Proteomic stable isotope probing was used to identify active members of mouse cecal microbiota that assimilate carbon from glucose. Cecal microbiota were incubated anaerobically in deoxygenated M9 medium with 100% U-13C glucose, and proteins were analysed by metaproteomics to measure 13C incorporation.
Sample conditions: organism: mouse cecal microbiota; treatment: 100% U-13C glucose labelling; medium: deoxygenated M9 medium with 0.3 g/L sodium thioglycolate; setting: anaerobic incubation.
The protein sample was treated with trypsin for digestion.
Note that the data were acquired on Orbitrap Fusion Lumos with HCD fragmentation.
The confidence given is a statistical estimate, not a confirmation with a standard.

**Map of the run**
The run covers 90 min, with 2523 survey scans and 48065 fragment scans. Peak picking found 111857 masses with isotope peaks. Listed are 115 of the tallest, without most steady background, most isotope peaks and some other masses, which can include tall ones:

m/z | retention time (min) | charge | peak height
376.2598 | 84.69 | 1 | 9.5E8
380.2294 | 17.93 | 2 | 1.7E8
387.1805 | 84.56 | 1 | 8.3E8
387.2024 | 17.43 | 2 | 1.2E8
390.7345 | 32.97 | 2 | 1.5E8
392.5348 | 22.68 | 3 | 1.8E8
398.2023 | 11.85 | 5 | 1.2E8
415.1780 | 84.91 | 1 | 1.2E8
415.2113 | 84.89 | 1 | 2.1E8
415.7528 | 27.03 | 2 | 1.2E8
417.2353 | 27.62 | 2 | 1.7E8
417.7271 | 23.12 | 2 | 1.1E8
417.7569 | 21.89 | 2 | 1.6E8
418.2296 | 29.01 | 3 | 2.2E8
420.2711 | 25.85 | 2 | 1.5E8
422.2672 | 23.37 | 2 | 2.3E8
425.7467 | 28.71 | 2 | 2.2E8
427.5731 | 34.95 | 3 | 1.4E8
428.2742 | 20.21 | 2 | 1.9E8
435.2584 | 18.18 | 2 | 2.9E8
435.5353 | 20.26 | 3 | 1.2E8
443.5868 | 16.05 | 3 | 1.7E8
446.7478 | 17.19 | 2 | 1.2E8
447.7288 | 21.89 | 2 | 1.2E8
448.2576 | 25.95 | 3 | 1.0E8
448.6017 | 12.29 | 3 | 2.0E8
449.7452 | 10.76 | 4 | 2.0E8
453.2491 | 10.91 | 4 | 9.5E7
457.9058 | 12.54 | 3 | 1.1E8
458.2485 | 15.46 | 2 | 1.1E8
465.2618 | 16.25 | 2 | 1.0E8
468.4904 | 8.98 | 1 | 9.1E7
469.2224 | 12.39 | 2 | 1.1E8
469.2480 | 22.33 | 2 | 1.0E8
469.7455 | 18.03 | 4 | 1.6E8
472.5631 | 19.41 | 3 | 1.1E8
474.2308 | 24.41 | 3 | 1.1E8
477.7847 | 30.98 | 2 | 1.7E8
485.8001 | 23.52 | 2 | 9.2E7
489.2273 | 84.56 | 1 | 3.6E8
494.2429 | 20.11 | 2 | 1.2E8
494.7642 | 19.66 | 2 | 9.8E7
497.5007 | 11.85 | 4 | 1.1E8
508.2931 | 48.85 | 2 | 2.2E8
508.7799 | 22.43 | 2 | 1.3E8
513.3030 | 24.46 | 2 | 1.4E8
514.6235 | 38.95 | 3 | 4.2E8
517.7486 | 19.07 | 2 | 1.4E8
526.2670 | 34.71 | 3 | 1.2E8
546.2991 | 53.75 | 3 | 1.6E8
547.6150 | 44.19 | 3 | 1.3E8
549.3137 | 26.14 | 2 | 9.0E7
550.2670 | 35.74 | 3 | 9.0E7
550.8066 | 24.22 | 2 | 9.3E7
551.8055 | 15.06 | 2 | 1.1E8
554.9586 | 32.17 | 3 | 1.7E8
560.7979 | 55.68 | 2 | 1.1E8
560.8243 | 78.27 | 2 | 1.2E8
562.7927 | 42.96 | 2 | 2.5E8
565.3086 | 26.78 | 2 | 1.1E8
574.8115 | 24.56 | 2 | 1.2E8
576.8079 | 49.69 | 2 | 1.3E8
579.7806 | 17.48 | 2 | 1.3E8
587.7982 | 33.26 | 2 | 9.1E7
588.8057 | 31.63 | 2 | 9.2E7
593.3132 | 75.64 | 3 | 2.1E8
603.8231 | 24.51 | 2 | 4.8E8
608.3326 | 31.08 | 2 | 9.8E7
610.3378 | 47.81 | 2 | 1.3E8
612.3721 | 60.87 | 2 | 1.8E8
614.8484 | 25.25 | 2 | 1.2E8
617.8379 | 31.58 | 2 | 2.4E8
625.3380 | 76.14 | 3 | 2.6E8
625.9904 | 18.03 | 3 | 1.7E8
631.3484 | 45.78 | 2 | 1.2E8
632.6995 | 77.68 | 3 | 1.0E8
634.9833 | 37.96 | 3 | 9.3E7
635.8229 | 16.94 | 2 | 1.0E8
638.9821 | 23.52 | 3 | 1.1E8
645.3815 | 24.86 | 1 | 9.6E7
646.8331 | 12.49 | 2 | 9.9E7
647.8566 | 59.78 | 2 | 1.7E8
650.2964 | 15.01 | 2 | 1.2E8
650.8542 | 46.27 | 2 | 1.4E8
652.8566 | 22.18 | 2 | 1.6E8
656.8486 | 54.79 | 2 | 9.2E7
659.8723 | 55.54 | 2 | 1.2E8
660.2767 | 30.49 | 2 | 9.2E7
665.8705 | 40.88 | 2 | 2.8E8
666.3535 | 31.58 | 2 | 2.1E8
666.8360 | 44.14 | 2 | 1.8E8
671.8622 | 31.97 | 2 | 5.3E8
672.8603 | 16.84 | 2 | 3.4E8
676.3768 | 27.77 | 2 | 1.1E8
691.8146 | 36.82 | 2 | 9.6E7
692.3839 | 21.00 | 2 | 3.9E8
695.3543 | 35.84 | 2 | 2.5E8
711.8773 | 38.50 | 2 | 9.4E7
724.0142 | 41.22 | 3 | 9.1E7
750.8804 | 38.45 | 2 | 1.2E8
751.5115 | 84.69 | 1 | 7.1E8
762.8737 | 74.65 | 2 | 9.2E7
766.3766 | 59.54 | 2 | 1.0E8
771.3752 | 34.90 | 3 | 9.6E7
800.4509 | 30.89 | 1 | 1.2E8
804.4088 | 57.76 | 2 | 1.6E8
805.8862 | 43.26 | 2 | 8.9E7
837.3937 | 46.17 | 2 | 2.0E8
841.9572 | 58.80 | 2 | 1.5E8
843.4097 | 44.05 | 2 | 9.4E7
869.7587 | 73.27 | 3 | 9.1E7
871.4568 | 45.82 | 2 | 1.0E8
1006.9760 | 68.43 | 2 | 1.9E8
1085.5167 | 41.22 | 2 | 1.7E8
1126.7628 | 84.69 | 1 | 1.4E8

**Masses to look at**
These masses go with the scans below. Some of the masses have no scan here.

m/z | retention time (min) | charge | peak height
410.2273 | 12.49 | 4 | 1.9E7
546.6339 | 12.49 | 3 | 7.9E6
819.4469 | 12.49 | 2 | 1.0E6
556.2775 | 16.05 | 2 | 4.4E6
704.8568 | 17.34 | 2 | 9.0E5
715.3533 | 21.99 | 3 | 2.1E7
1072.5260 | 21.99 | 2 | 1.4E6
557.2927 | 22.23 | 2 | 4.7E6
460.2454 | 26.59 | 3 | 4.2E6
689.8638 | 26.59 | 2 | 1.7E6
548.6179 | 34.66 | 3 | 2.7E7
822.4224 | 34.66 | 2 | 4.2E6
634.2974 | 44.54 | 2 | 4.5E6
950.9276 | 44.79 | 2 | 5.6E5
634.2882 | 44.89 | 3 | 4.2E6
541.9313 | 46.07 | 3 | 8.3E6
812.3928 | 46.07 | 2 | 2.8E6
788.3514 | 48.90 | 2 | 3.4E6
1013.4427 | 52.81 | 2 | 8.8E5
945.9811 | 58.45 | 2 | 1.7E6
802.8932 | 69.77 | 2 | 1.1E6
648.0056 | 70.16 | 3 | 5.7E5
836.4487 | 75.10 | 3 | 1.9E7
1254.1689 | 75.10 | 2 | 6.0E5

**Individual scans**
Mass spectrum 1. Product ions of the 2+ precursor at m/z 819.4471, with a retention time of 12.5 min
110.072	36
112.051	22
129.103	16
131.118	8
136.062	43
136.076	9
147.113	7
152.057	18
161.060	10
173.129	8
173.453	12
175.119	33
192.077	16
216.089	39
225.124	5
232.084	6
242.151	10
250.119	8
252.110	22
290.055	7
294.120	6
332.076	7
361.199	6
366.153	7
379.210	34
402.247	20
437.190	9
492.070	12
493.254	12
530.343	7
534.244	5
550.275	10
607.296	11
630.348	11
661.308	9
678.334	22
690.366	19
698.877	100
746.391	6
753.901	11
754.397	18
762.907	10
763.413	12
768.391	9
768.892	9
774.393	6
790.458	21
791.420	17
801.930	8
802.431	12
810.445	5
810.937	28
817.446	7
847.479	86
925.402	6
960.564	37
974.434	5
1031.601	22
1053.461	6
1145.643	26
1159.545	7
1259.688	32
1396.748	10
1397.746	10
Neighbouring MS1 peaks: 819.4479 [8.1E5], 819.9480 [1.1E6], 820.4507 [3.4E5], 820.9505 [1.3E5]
Marked peaks:
110.072  immonium H
136.076  immonium Y
175.119  y1
225.124  b2-NH3
242.151  b2
252.110  internal HN
361.199  b3-H2O
366.153  internal HNN
379.210  b3
402.247  y4
437.190  internal HNNA
493.254  b4
530.343  y5
607.296  b5
630.348  y12++
661.308  b6-NH3
678.334  b6
690.366  y13-NH3++
698.877  y13++
754.397  y14-NH3++
762.907  y14++
763.413  y14++ isotope
774.393  b7-NH3
790.458  y7
791.420  b7
810.445  parent-H2O++
810.937  parent-NH3++
847.479  y8
960.564  y9
1031.601  y10
1145.643  y11
1259.688  y12
1396.748  y13
1397.746  y13 isotope
Best hit: IQHNNAIGPYKGGIR
Match confidence: 99%

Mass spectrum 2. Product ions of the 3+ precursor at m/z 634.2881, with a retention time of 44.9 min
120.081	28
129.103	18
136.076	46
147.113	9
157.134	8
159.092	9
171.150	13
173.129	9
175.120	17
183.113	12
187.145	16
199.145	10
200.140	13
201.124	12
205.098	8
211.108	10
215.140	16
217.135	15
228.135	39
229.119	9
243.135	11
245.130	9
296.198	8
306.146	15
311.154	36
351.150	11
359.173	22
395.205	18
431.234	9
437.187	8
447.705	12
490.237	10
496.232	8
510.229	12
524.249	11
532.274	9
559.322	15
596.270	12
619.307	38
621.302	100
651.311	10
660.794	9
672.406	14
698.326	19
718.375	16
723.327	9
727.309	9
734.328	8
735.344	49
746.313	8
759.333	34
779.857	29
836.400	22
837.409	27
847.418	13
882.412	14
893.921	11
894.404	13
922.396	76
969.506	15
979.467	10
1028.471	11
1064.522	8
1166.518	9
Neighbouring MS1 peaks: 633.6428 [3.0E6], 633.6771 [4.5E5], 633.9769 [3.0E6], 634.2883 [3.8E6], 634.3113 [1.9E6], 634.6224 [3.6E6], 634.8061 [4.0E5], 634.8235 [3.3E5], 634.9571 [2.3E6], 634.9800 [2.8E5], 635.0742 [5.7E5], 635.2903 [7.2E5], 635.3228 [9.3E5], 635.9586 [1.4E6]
Marked peaks:
120.081  immonium F
136.076  immonium Y
173.129  a2
175.120  y1
183.113  b2-H2O
201.124  b2
215.140  internal LE-CO
217.135  internal PF-CO
243.135  internal LE
245.130  internal PF
311.154  y5++
359.173  y6-H2O++
395.205  y3
490.237  y8++
510.229  b8++
524.249  y4
596.270  b5
621.302  y5
735.344  y6
759.333  b6
882.412  y7
894.404  a7
922.396  b7
979.467  y8
1166.518  b9
Best hit: SLEHEYYPFNPEGYR
Match confidence: 99%

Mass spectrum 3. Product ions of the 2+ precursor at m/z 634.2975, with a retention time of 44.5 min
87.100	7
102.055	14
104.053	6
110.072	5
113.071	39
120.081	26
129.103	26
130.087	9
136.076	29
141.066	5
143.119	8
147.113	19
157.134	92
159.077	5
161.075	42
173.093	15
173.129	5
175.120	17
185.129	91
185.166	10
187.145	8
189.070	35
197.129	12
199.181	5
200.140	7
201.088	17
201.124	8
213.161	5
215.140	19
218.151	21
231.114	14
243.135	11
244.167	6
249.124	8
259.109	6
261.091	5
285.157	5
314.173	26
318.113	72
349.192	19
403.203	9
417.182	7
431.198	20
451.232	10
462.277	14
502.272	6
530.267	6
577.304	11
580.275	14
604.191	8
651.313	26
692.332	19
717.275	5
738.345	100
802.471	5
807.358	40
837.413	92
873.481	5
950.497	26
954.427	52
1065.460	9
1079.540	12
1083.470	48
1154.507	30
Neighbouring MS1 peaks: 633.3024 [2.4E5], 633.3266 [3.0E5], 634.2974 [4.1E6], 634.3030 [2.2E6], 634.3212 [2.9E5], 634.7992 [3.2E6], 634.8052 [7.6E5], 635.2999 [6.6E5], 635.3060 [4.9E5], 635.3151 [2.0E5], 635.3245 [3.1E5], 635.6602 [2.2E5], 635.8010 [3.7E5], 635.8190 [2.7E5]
Marked peaks:
102.055  immonium E
104.053  immonium M
120.081  immonium F
129.103  y1-H2O
130.087  y1-NH3
147.113  y1
157.134  a2
185.129  b2
200.140  y2-H2O
201.124  y2-NH3
218.151  y2
314.173  b3
349.192  y3
431.198  internal DLMA
462.277  y4
577.304  y5
692.332  y6
807.358  y7
954.427  y8
1065.460  y9-H2O
1083.470  y9
1154.507  y10
Best hit: IAEFDDDLMAK
Match confidence: 99%

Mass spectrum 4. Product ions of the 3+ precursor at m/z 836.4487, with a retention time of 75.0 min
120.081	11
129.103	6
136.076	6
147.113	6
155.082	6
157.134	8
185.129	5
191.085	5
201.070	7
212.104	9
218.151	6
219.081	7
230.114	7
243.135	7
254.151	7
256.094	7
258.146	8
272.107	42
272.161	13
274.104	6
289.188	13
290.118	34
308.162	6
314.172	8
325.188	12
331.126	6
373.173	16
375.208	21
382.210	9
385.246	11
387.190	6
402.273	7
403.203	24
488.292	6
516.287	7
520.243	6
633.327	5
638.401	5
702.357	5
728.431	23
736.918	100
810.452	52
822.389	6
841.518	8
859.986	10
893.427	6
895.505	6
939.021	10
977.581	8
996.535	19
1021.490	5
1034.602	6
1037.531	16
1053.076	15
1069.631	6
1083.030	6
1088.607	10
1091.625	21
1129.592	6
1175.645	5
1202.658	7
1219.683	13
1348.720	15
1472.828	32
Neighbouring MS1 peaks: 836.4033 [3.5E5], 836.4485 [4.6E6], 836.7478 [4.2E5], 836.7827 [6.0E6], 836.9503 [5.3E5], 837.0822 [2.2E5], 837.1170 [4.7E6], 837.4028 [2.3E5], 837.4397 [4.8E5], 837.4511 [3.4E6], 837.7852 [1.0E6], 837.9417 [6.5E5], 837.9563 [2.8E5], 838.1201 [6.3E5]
Marked peaks:
120.081  immonium F
129.103  y1-H2O
147.113  y1
155.082  internal PG
157.134  internal AL-CO
185.129  internal AL
191.085  a2
201.070  b2-H2O
212.104  internal GGP
218.151  y2
219.081  b2
243.135  internal LE
254.151  internal PGV
256.094  internal DSA-H2O
258.146  internal SAV
272.107  b3-H2O
272.161  y3-NH3
274.104  internal DSA
289.188  y3
290.118  b3
325.188  internal GGPL
373.173  internal DSAV
375.208  a4
382.210  internal PGVQ
385.246  y4-NH3
387.190  internal LDSA
402.273  y4
403.203  b4
488.292  a5
516.287  b5
638.401  y6
736.918  y15++
810.452  y16++
859.986  y17++
895.505  y18++
939.021  y19++
977.581  y9
996.535  y20++
1034.602  y10
1053.076  y21++
1091.625  y11
1202.658  y12-NH3
1219.683  y12
1472.828  y15
Best hit: MSALLDSAVFPGVQGGPLEHVIAAK
Match confidence: 99%

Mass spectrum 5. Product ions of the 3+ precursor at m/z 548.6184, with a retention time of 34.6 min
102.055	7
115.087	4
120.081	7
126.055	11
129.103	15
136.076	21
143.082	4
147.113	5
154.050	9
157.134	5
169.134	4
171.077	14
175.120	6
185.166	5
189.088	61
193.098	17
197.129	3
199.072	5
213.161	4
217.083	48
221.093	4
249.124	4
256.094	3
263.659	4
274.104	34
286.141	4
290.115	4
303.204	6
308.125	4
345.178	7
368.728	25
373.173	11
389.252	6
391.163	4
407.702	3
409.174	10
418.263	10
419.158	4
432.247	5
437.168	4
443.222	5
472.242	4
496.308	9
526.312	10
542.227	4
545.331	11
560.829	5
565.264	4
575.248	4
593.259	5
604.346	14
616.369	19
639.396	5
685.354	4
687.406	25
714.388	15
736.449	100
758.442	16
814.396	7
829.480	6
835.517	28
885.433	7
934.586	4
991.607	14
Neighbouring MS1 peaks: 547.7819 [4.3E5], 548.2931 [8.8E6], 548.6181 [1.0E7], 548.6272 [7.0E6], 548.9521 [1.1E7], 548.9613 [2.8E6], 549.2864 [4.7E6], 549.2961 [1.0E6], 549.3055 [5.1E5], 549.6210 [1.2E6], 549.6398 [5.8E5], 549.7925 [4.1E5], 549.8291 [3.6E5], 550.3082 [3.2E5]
Marked peaks:
102.055  immonium E
136.076  immonium Y
169.134  internal VP-CO
175.120  y1
189.088  a2
193.098  internal GY-CO
197.129  internal VP
199.072  b2-H2O
217.083  b2
221.093  internal GY
256.094  b3-H2O
263.659  y4++
274.104  b3
286.141  internal EGV
290.115  internal GYS-H2O
308.125  internal GYS
368.728  y6++
373.173  internal SEGV
389.252  y3
409.174  a4
418.263  y7++
419.158  b4-H2O
437.168  b4
496.308  y9++
526.312  y4
560.829  y10++
604.346  y11++
639.396  y5
714.388  y13++
736.449  y6
835.517  y7
934.586  y8
991.607  y9
Best hit: SEGYSEGVVPLHTLR
Match confidence: 99%
Apparently also in the isolation window: IKQDAEEAAAALEGVK/3 at m/z 548.29, with y1 147.113, y3 303.204, y4 432.247, y5 545.331, y6 616.369, b6 685.354, y7 687.406, y8 758.442, b7 814.396, y9 829.480, b8 885.433

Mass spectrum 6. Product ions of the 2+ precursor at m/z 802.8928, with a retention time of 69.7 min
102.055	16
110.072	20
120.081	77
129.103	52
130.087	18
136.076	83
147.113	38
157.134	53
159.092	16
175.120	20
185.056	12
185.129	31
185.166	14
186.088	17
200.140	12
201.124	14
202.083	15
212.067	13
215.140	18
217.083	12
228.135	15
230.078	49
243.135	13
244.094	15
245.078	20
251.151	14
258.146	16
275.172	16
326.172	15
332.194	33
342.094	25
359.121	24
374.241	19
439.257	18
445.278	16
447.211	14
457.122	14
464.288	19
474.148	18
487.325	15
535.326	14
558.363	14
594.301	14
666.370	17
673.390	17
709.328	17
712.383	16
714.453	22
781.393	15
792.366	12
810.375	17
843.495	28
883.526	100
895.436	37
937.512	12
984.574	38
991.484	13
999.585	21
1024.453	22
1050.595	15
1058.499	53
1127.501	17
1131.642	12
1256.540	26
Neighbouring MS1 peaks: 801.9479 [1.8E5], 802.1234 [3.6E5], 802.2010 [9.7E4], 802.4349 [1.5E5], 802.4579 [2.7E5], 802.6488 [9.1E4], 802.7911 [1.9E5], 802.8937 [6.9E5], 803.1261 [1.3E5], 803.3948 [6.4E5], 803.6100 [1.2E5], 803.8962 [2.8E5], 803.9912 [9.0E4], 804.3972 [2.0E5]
Marked peaks:
102.055  immonium E
120.081  immonium F
129.103  y1-H2O
130.087  y1-NH3
147.113  y1
200.140  y2-H2O
201.124  y2-NH3
202.083  a2
212.067  b2-H2O
230.078  b2
326.172  internal PID
332.194  y3
342.094  b3-NH3
359.121  b3
439.257  internal PIDL
445.278  y4
457.122  b4-NH3
474.148  b4
558.363  y5
673.390  y6
883.526  y8
984.574  y9
1131.642  y10
Best hit: DNEDFTPIDLINAK
Match confidence: 99%
Apparently also in the isolation window: AIEEPLRQIVANAGVEGAVIVQK/3 at m/z 802.12, with b2 185.129, y2 275.172, y3 374.241, y4 487.325, y7 714.453, y8 843.495, b8 937.512, y10 999.585, b9 1050.595

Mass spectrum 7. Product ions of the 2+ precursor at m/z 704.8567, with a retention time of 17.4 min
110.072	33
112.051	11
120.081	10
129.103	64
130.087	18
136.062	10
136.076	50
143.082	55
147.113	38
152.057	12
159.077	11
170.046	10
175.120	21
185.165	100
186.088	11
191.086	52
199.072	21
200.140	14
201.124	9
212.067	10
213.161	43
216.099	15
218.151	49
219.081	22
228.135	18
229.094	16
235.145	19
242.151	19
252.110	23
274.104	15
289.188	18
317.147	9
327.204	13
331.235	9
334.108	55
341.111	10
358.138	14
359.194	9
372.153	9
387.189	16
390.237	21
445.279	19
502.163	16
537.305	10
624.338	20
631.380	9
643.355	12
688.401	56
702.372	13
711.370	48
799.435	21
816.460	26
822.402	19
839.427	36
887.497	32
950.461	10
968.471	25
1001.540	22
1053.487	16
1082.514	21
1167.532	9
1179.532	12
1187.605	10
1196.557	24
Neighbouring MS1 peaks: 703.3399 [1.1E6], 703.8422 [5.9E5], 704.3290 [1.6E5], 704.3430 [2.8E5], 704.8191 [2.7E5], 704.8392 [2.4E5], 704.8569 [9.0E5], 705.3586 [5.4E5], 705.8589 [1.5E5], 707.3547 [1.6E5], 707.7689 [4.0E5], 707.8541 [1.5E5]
Marked peaks:
120.081  immonium F
129.103  y1-H2O
130.087  y1-NH3
147.113  y1
185.165  a2
200.140  y2-H2O
201.124  y2-NH3
213.161  b2
218.151  y2
289.188  y3
327.204  b3
358.138  internal NNE
372.153  internal NEQ
390.237  y4
537.305  y5
624.338  y6
711.370  y7
822.402  y8-NH3
839.427  y8
950.461  y9-H2O
968.471  y9
1082.514  y10
1179.532  y11-NH3
1196.557  y11
Best hit: VLNNEQSSFTAAK
Match confidence: 99%
Apparently also in the isolation window: SMDANAQGSVNIAK/2 at m/z 703.34, with b2 219.081, y3 331.235, b3 334.108, y4 445.279, y6 631.380, y7 688.401, y8 816.460, y9 887.497, y10 1001.540, y12 1187.605

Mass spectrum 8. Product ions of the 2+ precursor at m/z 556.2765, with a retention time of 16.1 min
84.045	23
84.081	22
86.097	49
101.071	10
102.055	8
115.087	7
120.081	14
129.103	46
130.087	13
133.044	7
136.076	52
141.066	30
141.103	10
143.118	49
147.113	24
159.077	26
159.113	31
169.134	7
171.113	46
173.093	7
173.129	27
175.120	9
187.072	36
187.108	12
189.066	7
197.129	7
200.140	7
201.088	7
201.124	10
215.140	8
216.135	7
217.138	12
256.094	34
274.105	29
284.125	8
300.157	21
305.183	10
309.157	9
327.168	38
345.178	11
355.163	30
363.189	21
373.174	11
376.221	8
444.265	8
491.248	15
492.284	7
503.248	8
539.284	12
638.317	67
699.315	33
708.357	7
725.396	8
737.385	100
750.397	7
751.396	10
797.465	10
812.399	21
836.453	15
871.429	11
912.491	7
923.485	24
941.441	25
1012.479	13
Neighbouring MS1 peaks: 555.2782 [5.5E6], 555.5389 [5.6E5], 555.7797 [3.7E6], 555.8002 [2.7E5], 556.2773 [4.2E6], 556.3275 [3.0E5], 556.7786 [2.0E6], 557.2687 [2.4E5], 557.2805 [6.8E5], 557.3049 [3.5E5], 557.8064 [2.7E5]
Marked peaks:
84.045  immonium E-H2O
84.081  immonium K-NH3
86.097  immonium L/I
102.055  immonium E
129.103  y1-H2O
130.087  y1-NH3
133.044  immonium C(cam)
136.076  immonium Y
143.118  a2
147.113  y1
171.113  b2
200.140  y2-H2O
201.124  y2-NH3
300.157  b3
305.183  y3
376.221  y4
539.284  y5
699.315  y6
812.399  y7
941.441  y8
1012.479  y9
Best hit: VAEIC[+57.0215]YASAK
Match confidence: 99%
Apparently also in the isolation window: ADSVVFQSEK/2 at m/z 555.28, with b2 187.072, b3 274.105, y3 363.189, b4 373.174, y4 491.248, y5 638.317, y6 737.385, y7 836.453, y8 923.485

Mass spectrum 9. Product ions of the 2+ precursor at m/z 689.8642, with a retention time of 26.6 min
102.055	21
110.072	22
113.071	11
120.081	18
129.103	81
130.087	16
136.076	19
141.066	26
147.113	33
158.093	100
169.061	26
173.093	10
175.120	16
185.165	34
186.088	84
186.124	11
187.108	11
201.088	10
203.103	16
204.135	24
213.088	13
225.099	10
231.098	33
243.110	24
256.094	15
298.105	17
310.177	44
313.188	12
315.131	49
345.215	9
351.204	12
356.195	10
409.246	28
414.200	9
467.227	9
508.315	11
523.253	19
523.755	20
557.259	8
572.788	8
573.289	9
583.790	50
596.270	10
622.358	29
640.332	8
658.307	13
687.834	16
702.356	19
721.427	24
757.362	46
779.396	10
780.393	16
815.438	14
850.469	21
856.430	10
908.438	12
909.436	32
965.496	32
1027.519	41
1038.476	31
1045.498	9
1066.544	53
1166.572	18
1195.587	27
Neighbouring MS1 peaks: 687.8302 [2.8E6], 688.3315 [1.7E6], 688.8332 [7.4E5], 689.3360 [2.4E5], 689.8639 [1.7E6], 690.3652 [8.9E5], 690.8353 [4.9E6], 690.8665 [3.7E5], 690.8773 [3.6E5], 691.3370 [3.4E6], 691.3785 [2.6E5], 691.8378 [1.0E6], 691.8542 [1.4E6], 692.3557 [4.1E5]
Marked peaks:
102.055  immonium E
120.081  immonium F
158.093  y1-NH3
175.120  y1
185.165  a2
583.790  y9++
640.332  y10++
780.393  y6
909.436  y7
1038.476  y8
1166.572  y9
Best hit: VIKEEEESFLR
Match confidence: 99%
Apparently also in the isolation window: NAETDEVNVVYK/2 at m/z 690.84, with y1 147.113, b2 186.088, y2 310.177, b3 315.131, y3 409.246, y4 508.315, y5 622.358, y6 721.427, y7 850.469, y8 965.496, y9 1066.544, y10 1195.587

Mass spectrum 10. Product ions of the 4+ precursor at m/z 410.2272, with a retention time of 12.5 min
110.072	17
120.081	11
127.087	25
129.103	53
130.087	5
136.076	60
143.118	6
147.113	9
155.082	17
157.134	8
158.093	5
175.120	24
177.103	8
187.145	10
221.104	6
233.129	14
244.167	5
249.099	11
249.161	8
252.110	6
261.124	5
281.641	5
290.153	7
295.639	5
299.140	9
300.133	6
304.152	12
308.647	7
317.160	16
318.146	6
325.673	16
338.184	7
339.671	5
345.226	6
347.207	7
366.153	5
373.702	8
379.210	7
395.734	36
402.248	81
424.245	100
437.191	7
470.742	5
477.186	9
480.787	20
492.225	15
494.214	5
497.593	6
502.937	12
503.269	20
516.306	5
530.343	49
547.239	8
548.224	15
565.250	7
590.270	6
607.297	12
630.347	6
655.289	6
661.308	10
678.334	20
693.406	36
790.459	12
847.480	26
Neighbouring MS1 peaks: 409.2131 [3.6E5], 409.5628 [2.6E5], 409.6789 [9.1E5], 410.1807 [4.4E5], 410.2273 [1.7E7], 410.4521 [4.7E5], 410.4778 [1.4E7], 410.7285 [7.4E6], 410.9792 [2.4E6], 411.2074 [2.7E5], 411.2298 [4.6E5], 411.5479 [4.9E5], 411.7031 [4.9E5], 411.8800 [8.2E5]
The same neutral mass as scan 1, at another charge and at about the same time. The peaks in common include scan 1's b5, b6, y1, y4, y5, y7, y8 and y12++.
Marked peaks:
110.072  immonium H
127.087  internal GP-CO
136.076  immonium Y
155.082  internal GP
158.093  y1-NH3
175.120  y1
233.129  internal PY-CO
252.110  internal HN
261.124  internal PY
295.639  b5-NH3++
300.133  internal NNA
304.152  b5++
318.146  internal GPY
339.671  b6++
345.226  y3
347.207  y6++
366.153  internal HNN
379.210  b3
395.734  y7++
402.248  y4
424.245  y8++
437.191  internal HNNA
480.787  y9++
494.214  internal QHNN
516.306  y10++
530.343  y5
590.270  b5-NH3
607.297  b5
630.347  y12++
661.308  b6-NH3
678.334  b6
693.406  y6
790.459  y7
847.480  y8
Best hit: IQHNNAIGPYKGGIR
Match confidence: 99%

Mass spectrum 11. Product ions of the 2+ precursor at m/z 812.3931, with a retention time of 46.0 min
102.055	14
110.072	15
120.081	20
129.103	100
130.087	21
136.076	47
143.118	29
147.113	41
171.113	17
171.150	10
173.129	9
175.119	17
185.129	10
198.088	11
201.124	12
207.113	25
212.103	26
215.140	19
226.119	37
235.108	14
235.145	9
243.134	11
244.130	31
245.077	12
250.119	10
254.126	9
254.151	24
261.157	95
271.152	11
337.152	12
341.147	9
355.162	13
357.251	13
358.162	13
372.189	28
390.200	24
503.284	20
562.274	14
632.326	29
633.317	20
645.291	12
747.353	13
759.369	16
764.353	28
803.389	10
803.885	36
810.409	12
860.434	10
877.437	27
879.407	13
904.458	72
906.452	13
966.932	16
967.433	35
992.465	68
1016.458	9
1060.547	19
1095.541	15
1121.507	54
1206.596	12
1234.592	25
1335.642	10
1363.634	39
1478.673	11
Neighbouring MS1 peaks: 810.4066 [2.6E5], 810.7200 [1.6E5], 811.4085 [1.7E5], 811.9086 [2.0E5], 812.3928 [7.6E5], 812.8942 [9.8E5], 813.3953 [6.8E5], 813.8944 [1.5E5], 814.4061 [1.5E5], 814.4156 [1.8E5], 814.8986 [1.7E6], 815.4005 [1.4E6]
Marked peaks:
102.055  immonium E
129.103  y1-H2O
130.087  y1-NH3
136.076  immonium Y
147.113  y1
215.140  internal Q[+0.9840]L-CO
243.134  internal Q[+0.9840]L
244.130  y2-NH3
245.077  internal DQ[+0.9840]
254.126  b2-NH3
261.157  y2
271.152  b2
358.162  internal LDQ[+0.9840]
372.189  y3-H2O
390.200  y3
503.284  y4
562.274  b4
632.326  y5
633.317  b5
747.353  y6
764.353  b6
803.389  parent-H2O++
803.885  parent-NH3++
860.434  y7
877.437  b7
992.465  b8
1121.507  b9
1206.596  a10
1234.592  b10
1335.642  a11
1363.634  b11
Best hit: NRYQAMLDQ[+0.9840]LENK
Match confidence: 99%

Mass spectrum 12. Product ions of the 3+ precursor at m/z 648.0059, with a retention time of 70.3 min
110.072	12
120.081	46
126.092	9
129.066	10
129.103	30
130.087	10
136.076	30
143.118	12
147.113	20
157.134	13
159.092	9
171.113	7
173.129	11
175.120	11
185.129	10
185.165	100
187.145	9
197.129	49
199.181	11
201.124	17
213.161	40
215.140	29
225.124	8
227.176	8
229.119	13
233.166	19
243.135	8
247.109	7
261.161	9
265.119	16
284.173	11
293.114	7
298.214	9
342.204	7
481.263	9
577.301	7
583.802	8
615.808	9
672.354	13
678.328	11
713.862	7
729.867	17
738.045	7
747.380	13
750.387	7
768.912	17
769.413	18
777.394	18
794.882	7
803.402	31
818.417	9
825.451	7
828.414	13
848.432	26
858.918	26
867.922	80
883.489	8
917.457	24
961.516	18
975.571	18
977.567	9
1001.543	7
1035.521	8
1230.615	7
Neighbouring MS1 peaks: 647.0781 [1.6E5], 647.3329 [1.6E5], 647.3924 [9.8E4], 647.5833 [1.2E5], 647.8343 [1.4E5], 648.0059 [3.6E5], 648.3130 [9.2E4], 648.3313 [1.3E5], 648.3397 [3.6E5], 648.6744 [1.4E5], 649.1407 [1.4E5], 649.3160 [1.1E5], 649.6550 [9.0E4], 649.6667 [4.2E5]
Marked peaks:
120.081  immonium F
129.103  y1-H2O
130.087  y1-NH3
136.076  immonium Y
147.113  y1
265.119  a2
293.114  b2
768.912  y13++
769.413  y13++ isotope
825.451  y14++
975.571  y8
Best hit: EYIGEFDIPVKPLMYK
Match confidence: 75%

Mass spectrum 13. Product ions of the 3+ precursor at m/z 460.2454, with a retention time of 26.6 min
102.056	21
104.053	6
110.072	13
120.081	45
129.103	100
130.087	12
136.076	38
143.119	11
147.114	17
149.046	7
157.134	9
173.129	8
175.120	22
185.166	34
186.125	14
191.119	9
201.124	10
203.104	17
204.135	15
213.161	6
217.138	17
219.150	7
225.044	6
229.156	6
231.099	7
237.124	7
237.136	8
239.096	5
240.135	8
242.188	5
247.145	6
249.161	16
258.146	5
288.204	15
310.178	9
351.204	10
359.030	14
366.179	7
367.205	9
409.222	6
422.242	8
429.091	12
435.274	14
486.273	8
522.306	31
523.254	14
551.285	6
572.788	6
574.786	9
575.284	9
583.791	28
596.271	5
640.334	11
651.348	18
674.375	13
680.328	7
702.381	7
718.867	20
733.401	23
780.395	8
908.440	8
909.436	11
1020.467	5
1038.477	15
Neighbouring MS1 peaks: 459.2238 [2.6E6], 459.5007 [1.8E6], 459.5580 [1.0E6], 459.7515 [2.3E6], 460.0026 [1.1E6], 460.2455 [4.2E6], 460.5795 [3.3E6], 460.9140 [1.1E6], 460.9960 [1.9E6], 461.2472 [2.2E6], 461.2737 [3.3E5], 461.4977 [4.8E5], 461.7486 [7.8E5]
The same neutral mass as scan 9, at another charge and at about the same time. The peaks in common include that scan's y1, y6, y7, y8, y9++ and y10++.
Marked peaks:
102.056  immonium E
120.081  immonium F
175.120  y1
185.166  a2
213.161  b2
288.204  y2
435.274  y3
522.306  y4
574.786  y9-H2O++
575.284  y9-NH3++
583.791  y9++
640.334  y10++
651.348  y5
780.395  y6
909.436  y7
1020.467  y8-H2O
1038.477  y8
Best hit: VIKEEEESFLR
Match confidence: 99%
Apparently also in the isolation window: TEVHEVEEAFGK/3 at m/z 458.89, with y1 147.114, y2 204.135, b2 231.099, y3 351.204, y4 422.242, y5 551.285, b5 596.271, y6 680.328, y8 908.440

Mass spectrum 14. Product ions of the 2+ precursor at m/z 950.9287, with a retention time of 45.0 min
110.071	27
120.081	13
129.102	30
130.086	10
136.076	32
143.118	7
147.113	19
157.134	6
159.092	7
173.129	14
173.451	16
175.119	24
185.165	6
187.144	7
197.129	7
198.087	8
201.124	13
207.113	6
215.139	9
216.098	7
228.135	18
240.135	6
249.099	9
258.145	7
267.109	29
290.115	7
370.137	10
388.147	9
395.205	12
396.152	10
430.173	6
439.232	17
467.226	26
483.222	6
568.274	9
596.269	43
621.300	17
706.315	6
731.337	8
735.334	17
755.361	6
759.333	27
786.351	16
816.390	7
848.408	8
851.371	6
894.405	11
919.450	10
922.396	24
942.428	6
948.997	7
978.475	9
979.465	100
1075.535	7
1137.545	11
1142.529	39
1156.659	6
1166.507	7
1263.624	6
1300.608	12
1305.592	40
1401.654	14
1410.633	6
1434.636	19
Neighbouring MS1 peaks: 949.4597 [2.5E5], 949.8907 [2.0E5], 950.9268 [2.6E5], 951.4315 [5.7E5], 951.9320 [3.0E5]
The same neutral mass as scan 2, in a different charge state and at about the same time. Recurring here: scan 2's b5, b6, b7, b9, y1, y3, y5 and y8.
Marked peaks:
110.071  immonium H
120.081  immonium F
136.076  immonium Y
173.129  a2
175.119  y1
201.124  b2
249.099  internal EH-H2O
267.109  internal EH
395.205  y3
396.152  internal EHE
430.173  internal HEY
439.232  a4
467.226  b4
568.274  a5
596.269  b5
621.300  y5
731.337  a6
759.333  b6
786.351  y12++
894.405  a7
922.396  b7
979.465  y8
1142.529  y9
1166.507  b9
1305.592  y10
1434.636  y11
Best hit: SLEHEYYPFNPEGYR
Match confidence: 99%

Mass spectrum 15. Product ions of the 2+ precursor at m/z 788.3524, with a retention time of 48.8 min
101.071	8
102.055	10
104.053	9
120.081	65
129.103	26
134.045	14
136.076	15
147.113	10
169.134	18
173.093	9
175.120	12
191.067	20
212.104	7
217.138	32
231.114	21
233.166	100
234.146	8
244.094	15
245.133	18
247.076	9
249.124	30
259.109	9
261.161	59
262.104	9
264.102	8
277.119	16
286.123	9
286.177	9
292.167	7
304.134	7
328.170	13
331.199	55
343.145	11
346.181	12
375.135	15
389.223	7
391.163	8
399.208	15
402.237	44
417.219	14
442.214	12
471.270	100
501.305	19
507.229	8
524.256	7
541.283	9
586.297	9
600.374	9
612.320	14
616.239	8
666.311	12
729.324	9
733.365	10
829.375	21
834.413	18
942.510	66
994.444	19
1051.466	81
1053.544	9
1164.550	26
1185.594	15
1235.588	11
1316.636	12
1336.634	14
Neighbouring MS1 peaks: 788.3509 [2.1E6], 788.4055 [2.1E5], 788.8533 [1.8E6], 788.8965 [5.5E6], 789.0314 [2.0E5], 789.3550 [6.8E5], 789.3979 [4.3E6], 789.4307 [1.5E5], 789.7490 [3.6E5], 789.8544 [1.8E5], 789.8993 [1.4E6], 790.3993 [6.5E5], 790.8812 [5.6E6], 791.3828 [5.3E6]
Marked peaks:
102.055  a1
120.081  immonium F
134.045  y1
136.076  immonium Y
191.067  y2
244.094  y3-H2O
249.124  a2
259.109  b2-H2O
262.104  y3
277.119  b2
616.239  b5-H2O
666.311  y6
729.324  b6-H2O
829.375  y7
Best hit: EFENNIYKFEAGD
Match confidence: 99%

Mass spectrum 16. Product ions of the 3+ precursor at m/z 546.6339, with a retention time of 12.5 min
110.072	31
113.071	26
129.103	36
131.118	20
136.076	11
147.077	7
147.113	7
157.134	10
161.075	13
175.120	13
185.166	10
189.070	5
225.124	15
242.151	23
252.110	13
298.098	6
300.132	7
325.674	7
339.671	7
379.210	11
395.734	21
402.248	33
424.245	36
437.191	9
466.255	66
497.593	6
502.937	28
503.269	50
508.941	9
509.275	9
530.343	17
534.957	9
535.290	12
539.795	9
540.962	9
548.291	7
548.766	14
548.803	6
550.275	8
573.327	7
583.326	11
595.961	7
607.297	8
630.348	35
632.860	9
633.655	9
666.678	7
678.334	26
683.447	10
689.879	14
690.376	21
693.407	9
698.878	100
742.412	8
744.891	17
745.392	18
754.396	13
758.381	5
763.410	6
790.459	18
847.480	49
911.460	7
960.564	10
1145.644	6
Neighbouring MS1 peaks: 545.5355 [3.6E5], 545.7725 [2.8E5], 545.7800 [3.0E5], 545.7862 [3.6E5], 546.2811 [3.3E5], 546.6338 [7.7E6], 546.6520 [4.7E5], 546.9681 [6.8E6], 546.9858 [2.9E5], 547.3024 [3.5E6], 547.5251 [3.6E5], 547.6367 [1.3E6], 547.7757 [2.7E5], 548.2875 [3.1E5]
The same neutral mass as scan 10, in a different charge state and at about the same time. Shared peaks include that scan's y4, y5, y6, y7, y7++, y8, y8++ and y12++.
Marked peaks:
110.072  immonium H
136.076  immonium Y
175.120  y1
225.124  b2-NH3
242.151  b2
252.110  internal HN
300.132  internal NNA
339.671  b6++
379.210  b3
395.734  y7++
402.248  y4
424.245  y8++
437.191  internal HNNA
466.255  y13+++
508.941  y14+++
509.275  y14+++ isotope
530.343  y5
540.962  parent-NH3+++
573.327  y11++
607.297  b5
630.348  y12++
678.334  b6
693.407  y6
698.878  y13++
754.396  y14-NH3++
790.459  y7
847.480  y8
960.564  y9
1145.644  y11
Best hit: IQHNNAIGPYKGGIR
Match confidence: 99%

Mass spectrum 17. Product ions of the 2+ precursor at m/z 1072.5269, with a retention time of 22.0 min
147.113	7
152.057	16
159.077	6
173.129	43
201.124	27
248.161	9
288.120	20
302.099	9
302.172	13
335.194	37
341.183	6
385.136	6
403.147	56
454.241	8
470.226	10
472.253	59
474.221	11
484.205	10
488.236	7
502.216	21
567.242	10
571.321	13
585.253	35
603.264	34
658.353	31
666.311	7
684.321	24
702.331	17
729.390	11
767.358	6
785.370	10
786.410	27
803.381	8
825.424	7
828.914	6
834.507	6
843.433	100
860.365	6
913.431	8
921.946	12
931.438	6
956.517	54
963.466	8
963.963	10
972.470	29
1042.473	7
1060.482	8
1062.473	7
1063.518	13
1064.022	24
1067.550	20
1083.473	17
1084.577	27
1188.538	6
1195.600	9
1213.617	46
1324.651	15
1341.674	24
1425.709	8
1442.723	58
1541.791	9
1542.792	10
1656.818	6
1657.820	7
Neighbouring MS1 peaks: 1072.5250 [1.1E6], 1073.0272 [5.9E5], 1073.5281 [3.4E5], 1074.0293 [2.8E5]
Marked peaks:
147.113  y1
159.077  internal TG
173.129  a2
201.124  b2
248.161  y2
288.120  internal TGE
302.099  internal GED
302.172  b3
335.194  y3
341.183  b4-H2O
403.147  internal TGED
454.241  y4-H2O
470.226  b5-H2O
472.253  y4
488.236  b5
571.321  y5
585.253  b6-H2O
603.264  b6
658.353  y6
684.321  b7-H2O
702.331  b7
729.390  y7
785.370  b8-H2O
786.410  y8
803.381  b8
825.424  y9-H2O
828.914  y16++
843.433  y9
913.431  b9-H2O
921.946  y18++
931.438  b9
956.517  y10
963.466  y19-H2O++
963.963  y19-NH3++
972.470  y19++
1042.473  b10-H2O
1060.482  b10
1063.518  parent-H2O++
1064.022  parent-NH3++
1067.550  y11-NH3
1084.577  y11
1188.538  b11
1195.600  y12-H2O
1213.617  y12
1324.651  y13-NH3
1341.674  y13
1425.709  y14-NH3
1442.723  y14
1541.791  y15
1542.792  y15 isotope
1656.818  y16
1657.820  y16 isotope
Best hit: TVTGEDVTQEQLGGASVHSTK
Match confidence: 99%

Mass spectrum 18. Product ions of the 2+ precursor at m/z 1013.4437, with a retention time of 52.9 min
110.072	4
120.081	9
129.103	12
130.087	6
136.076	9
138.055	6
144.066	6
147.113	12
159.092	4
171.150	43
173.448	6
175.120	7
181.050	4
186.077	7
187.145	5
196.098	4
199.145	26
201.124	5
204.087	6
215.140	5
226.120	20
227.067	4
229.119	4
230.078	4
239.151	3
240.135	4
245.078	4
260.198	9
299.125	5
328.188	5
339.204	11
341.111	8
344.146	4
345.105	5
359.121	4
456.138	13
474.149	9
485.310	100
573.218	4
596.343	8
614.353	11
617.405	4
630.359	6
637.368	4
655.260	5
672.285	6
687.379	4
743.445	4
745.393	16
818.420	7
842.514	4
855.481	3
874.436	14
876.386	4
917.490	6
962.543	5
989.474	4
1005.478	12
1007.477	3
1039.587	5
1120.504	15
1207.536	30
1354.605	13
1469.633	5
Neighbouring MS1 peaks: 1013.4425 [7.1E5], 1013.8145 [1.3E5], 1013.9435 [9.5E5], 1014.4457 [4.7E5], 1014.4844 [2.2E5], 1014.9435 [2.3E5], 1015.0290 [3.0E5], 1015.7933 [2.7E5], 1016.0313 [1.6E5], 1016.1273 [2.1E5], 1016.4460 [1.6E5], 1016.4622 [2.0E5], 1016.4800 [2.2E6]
Marked peaks:
120.081  immonium F
129.103  y1-H2O
130.087  y1-NH3
147.113  y1
171.150  a2
199.145  b2
201.124  internal VE-CO
226.120  internal PQ
227.067  internal ED-H2O
229.119  internal VE
230.078  internal DN
245.078  internal ED
260.198  y2
328.188  b3
339.204  internal PQI
341.111  internal EDN-H2O
344.146  internal VED
345.105  internal DND
359.121  internal EDN
474.149  internal EDND
485.310  y4
596.343  y5-H2O
614.353  y5
655.260  b6-NH3
672.285  b6
745.393  y6
874.436  y7
1005.478  y8
1120.504  y9
1207.536  y10
1354.605  y11
1469.633  y12
Best hit: VVEDNDFSDMEMEPQIK
Match confidence: 99%

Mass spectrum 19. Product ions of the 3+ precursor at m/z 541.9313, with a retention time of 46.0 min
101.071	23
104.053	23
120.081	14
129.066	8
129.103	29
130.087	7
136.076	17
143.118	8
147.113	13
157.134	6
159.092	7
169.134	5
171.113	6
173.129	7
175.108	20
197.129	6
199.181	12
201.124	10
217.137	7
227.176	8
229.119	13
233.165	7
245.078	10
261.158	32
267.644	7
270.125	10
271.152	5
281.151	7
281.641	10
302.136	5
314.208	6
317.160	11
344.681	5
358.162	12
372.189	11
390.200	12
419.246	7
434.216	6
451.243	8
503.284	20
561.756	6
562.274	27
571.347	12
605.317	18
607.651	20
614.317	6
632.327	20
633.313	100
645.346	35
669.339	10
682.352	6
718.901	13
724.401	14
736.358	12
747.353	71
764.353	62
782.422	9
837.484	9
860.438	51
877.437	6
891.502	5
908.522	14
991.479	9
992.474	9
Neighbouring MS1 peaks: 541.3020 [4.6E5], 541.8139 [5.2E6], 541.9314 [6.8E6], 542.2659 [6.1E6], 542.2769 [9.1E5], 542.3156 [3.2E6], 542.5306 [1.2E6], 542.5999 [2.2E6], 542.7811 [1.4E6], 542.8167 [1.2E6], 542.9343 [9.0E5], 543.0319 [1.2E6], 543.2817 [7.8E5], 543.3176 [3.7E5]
Same neutral mass as scan 11, at another charge and at about the same time. The peaks in common include scan 11's b8, y1, y2, y3, y4, y5, y6 and y7.
Marked peaks:
101.071  immonium Q
104.053  immonium M
129.103  y1-H2O
130.087  y1-NH3
136.076  immonium Y
147.113  y1
201.124  internal LD-CO
229.119  internal LD
245.078  internal DQ[+0.9840]
261.158  y2
271.152  b2
281.641  b4++
317.160  b5++
358.162  internal LDQ[+0.9840]
372.189  y3-H2O
390.200  y3
434.216  b3
503.284  y4
562.274  b4
605.317  a5
614.317  y5-H2O
632.327  y5
633.313  b5
736.358  a6
747.353  y6
764.353  b6
860.438  y7
877.437  b7
991.479  y8
992.474  b8
Best hit: NRYQAMLDQ[+0.9840]LENK
Match confidence: 99%

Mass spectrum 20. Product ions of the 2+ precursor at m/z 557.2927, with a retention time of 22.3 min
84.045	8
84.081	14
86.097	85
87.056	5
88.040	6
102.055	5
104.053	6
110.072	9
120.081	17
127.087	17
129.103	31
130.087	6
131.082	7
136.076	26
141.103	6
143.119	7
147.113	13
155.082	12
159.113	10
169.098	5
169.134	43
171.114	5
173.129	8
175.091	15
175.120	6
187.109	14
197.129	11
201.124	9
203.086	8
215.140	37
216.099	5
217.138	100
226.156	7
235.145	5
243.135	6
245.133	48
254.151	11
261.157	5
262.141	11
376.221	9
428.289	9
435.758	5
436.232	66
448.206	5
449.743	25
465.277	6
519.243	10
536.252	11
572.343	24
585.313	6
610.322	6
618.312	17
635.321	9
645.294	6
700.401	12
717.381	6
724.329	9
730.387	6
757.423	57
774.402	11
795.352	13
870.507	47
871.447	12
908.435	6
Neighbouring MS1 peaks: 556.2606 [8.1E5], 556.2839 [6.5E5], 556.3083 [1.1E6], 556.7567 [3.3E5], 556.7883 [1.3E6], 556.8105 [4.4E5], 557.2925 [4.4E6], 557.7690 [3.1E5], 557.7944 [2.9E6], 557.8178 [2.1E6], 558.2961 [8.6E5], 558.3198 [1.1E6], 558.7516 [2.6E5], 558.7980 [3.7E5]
Marked peaks:
84.045  immonium E-H2O
84.081  immonium K-NH3
86.097  immonium L/I
88.040  immonium D
102.055  a1
129.103  y1-H2O
130.087  y1-NH3
147.113  y1
215.140  a2
243.135  b2
254.151  internal PGV
262.141  y2
436.232  y9++
448.206  y4
519.243  y5
618.312  y6
717.381  y7
774.402  y8
Best hit: ELPGVVAAN[+0.9840]DK
Match confidence: 95%

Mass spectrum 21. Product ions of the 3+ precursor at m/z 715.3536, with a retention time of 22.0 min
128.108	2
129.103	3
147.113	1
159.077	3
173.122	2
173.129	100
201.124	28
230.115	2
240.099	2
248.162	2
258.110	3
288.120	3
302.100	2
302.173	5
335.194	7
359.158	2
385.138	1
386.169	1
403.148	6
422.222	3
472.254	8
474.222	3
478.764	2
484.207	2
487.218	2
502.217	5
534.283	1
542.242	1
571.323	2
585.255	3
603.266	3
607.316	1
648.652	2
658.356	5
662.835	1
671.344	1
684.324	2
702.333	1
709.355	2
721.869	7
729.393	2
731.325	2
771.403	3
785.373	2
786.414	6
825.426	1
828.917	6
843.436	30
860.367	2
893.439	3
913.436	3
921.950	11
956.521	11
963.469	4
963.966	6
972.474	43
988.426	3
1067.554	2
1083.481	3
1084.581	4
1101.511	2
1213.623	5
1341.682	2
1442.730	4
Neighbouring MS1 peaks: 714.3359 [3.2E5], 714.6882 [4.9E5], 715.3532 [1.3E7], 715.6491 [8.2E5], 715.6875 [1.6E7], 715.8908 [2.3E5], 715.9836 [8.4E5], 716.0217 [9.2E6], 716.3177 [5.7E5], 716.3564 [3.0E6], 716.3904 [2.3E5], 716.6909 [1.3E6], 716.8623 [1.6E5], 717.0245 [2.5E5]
Same neutral mass as scan 17, in a different charge state and at about the same time. Recurring here: that scan's y10, y11, y12, y13, y14, y16++, y18++ and y19++.
Marked peaks:
129.103  y1-H2O
147.113  y1
159.077  internal TG
173.129  a2
201.124  b2
230.115  internal TQ
240.099  internal QE-H2O
248.162  y2
258.110  internal QE
288.120  internal TGE
302.100  internal GED
302.173  b3
335.194  y3
359.158  internal TQE
386.169  internal QEQ
403.148  internal TGED
422.222  y9++
472.254  y4
478.764  y10++
487.218  internal TQEQ
534.283  y11-NH3++
571.323  y5
585.255  b6-H2O
603.266  b6
607.316  y12++
648.652  y19+++
658.356  y6
662.835  y13-NH3++
671.344  y13++
684.324  b7-H2O
702.333  b7
709.355  parent-H2O+++
721.869  y14++
729.393  y7
771.403  y15++
785.373  b8-H2O
786.414  y8
825.426  y9-H2O
828.917  y16++
843.436  y9
893.439  y17++
913.436  b9-H2O
921.950  y18++
956.521  y10
963.469  y19-H2O++
963.966  y19-NH3++
972.474  y19++
1067.554  y11-NH3
1084.581  y11
1213.623  y12
1341.682  y13
1442.730  y14
Best hit: TVTGEDVTQEQLGGASVHSTK
Match confidence: 99%

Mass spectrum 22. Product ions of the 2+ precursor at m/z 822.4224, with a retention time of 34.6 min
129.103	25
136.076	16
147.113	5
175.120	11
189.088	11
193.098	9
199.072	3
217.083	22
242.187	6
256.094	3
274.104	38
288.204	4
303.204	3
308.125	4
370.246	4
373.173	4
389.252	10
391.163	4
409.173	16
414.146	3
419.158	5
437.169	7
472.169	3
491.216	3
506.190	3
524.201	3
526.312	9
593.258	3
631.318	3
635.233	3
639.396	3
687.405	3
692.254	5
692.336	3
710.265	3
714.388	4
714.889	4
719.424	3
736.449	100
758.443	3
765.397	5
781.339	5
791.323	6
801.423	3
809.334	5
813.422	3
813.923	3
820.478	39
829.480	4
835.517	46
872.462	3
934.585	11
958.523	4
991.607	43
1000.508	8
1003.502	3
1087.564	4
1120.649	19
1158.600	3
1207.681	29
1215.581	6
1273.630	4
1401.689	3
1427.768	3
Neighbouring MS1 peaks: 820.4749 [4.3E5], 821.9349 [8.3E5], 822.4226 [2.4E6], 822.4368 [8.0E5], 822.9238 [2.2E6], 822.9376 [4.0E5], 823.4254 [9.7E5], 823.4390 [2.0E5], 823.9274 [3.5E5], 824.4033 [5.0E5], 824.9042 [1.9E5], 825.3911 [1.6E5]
Same neutral mass as scan 5, at another charge and at about the same time. Recurring here: scan 5's y3, y4, y5, y6, y7, y8, y9 and y13++.
Marked peaks:
136.076  immonium Y
175.120  y1
189.088  a2
199.072  b2-H2O
217.083  b2
256.094  b3-H2O
274.104  b3
288.204  y2
308.125  internal GYS
373.173  internal SEGV
389.252  y3
409.173  a4
419.158  b4-H2O
437.169  b4
506.190  b5-H2O
524.201  b5
526.312  y4
635.233  b6-H2O
639.396  y5
692.254  b7-H2O
710.265  b7
714.388  y13++
714.889  y13++ isotope
719.424  y6-NH3
736.449  y6
781.339  a8
791.323  b8-H2O
809.334  b8
813.422  parent-H2O++
813.923  parent-H2O++ isotope
835.517  y7
934.585  y8
991.607  y9
1120.649  y10
1207.681  y11
1427.768  y13
Best hit: SEGYSEGVVPLHTLR
Match confidence: 99%
Apparently also in the isolation window: IKQDAEEAAAALEGVK/2 at m/z 821.94, with y1 147.113, b2 242.187, y3 303.204, b3 370.246, y7 687.405, y8 758.443, y9 829.480, y10 958.523, y11 1087.564, y12 1158.600, y13 1273.630, y14 1401.689

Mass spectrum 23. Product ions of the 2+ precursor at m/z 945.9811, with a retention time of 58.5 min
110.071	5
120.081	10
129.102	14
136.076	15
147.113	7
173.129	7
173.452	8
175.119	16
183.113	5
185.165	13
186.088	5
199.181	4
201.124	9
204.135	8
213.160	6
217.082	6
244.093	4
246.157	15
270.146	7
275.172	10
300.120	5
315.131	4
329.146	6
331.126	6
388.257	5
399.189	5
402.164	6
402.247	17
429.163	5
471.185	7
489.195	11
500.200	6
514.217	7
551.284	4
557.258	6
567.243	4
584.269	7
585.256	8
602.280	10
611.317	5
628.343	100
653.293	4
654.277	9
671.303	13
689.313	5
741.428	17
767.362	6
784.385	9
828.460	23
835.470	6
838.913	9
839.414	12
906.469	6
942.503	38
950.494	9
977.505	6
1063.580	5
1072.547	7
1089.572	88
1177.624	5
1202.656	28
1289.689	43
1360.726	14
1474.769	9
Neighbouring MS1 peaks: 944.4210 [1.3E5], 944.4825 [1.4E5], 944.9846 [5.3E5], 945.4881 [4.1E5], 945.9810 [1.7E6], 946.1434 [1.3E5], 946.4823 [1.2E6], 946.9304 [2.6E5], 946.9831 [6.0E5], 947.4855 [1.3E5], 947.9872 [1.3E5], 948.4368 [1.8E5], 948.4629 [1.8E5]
Marked peaks:
120.081  immonium F
173.129  a2
175.119  y1
183.113  b2-H2O
186.088  internal NA
201.124  b2
217.082  internal SE
244.093  internal EN
246.157  y2
270.146  b3-H2O
315.131  internal ENA
331.126  internal SEN
399.189  b4-H2O
402.164  internal SENA
402.247  y4
514.217  b5-NH3
584.269  b6-H2O
585.256  b6-NH3
602.280  b6
611.317  y6-NH3
628.343  y6
671.303  b7-H2O
689.313  b7
741.428  y7
784.385  b8-H2O
828.460  y8
942.503  y9
1072.547  y10-NH3
1089.572  y10
1202.656  y11
1289.689  y12
1360.726  y13
1474.769  y14
Best hit: LSSENASIFNSLPEGVAR
Match confidence: 99%
Apparently also in the isolation window: VIPSDEANLDGLNYIAGK/2 at m/z 944.99, with y1 147.113, y2 204.135, b2 213.160, y3 275.172, y4 388.257, y8 835.470, y9 950.494, y10 1063.580, y11 1177.624

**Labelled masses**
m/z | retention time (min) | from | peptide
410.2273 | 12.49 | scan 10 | IQHNNAIGPYKGGIR
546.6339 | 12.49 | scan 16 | IQHNNAIGPYKGGIR
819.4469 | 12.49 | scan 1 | IQHNNAIGPYKGGIR
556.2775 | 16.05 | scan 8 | VAEIC[+57.0215]YASAK
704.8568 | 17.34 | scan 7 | VLNNEQSSFTAAK
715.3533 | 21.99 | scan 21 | TVTGEDVTQEQLGGASVHSTK
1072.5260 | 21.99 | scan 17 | TVTGEDVTQEQLGGASVHSTK
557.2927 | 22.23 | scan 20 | ELPGVVAAN[+0.9840]DK
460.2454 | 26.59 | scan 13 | VIKEEEESFLR
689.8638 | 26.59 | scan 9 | VIKEEEESFLR
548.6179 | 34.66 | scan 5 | SEGYSEGVVPLHTLR
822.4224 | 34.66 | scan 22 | SEGYSEGVVPLHTLR
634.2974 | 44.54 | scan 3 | IAEFDDDLMAK
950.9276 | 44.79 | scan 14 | SLEHEYYPFNPEGYR
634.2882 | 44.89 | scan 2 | SLEHEYYPFNPEGYR
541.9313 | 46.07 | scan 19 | NRYQAMLDQ[+0.9840]LENK
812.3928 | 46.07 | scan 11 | NRYQAMLDQ[+0.9840]LENK
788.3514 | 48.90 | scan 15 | EFENNIYKFEAGD
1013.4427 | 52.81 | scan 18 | VVEDNDFSDMEMEPQIK
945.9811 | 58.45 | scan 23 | LSSENASIFNSLPEGVAR
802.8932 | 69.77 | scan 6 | DNEDFTPIDLINAK
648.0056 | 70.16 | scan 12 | EYIGEFDIPVKPLMYK (uncertain)
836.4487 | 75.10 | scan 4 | MSALLDSAVFPGVQGGPLEHVIAAK
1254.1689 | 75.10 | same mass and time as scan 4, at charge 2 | MSALLDSAVFPGVQGGPLEHVIAAK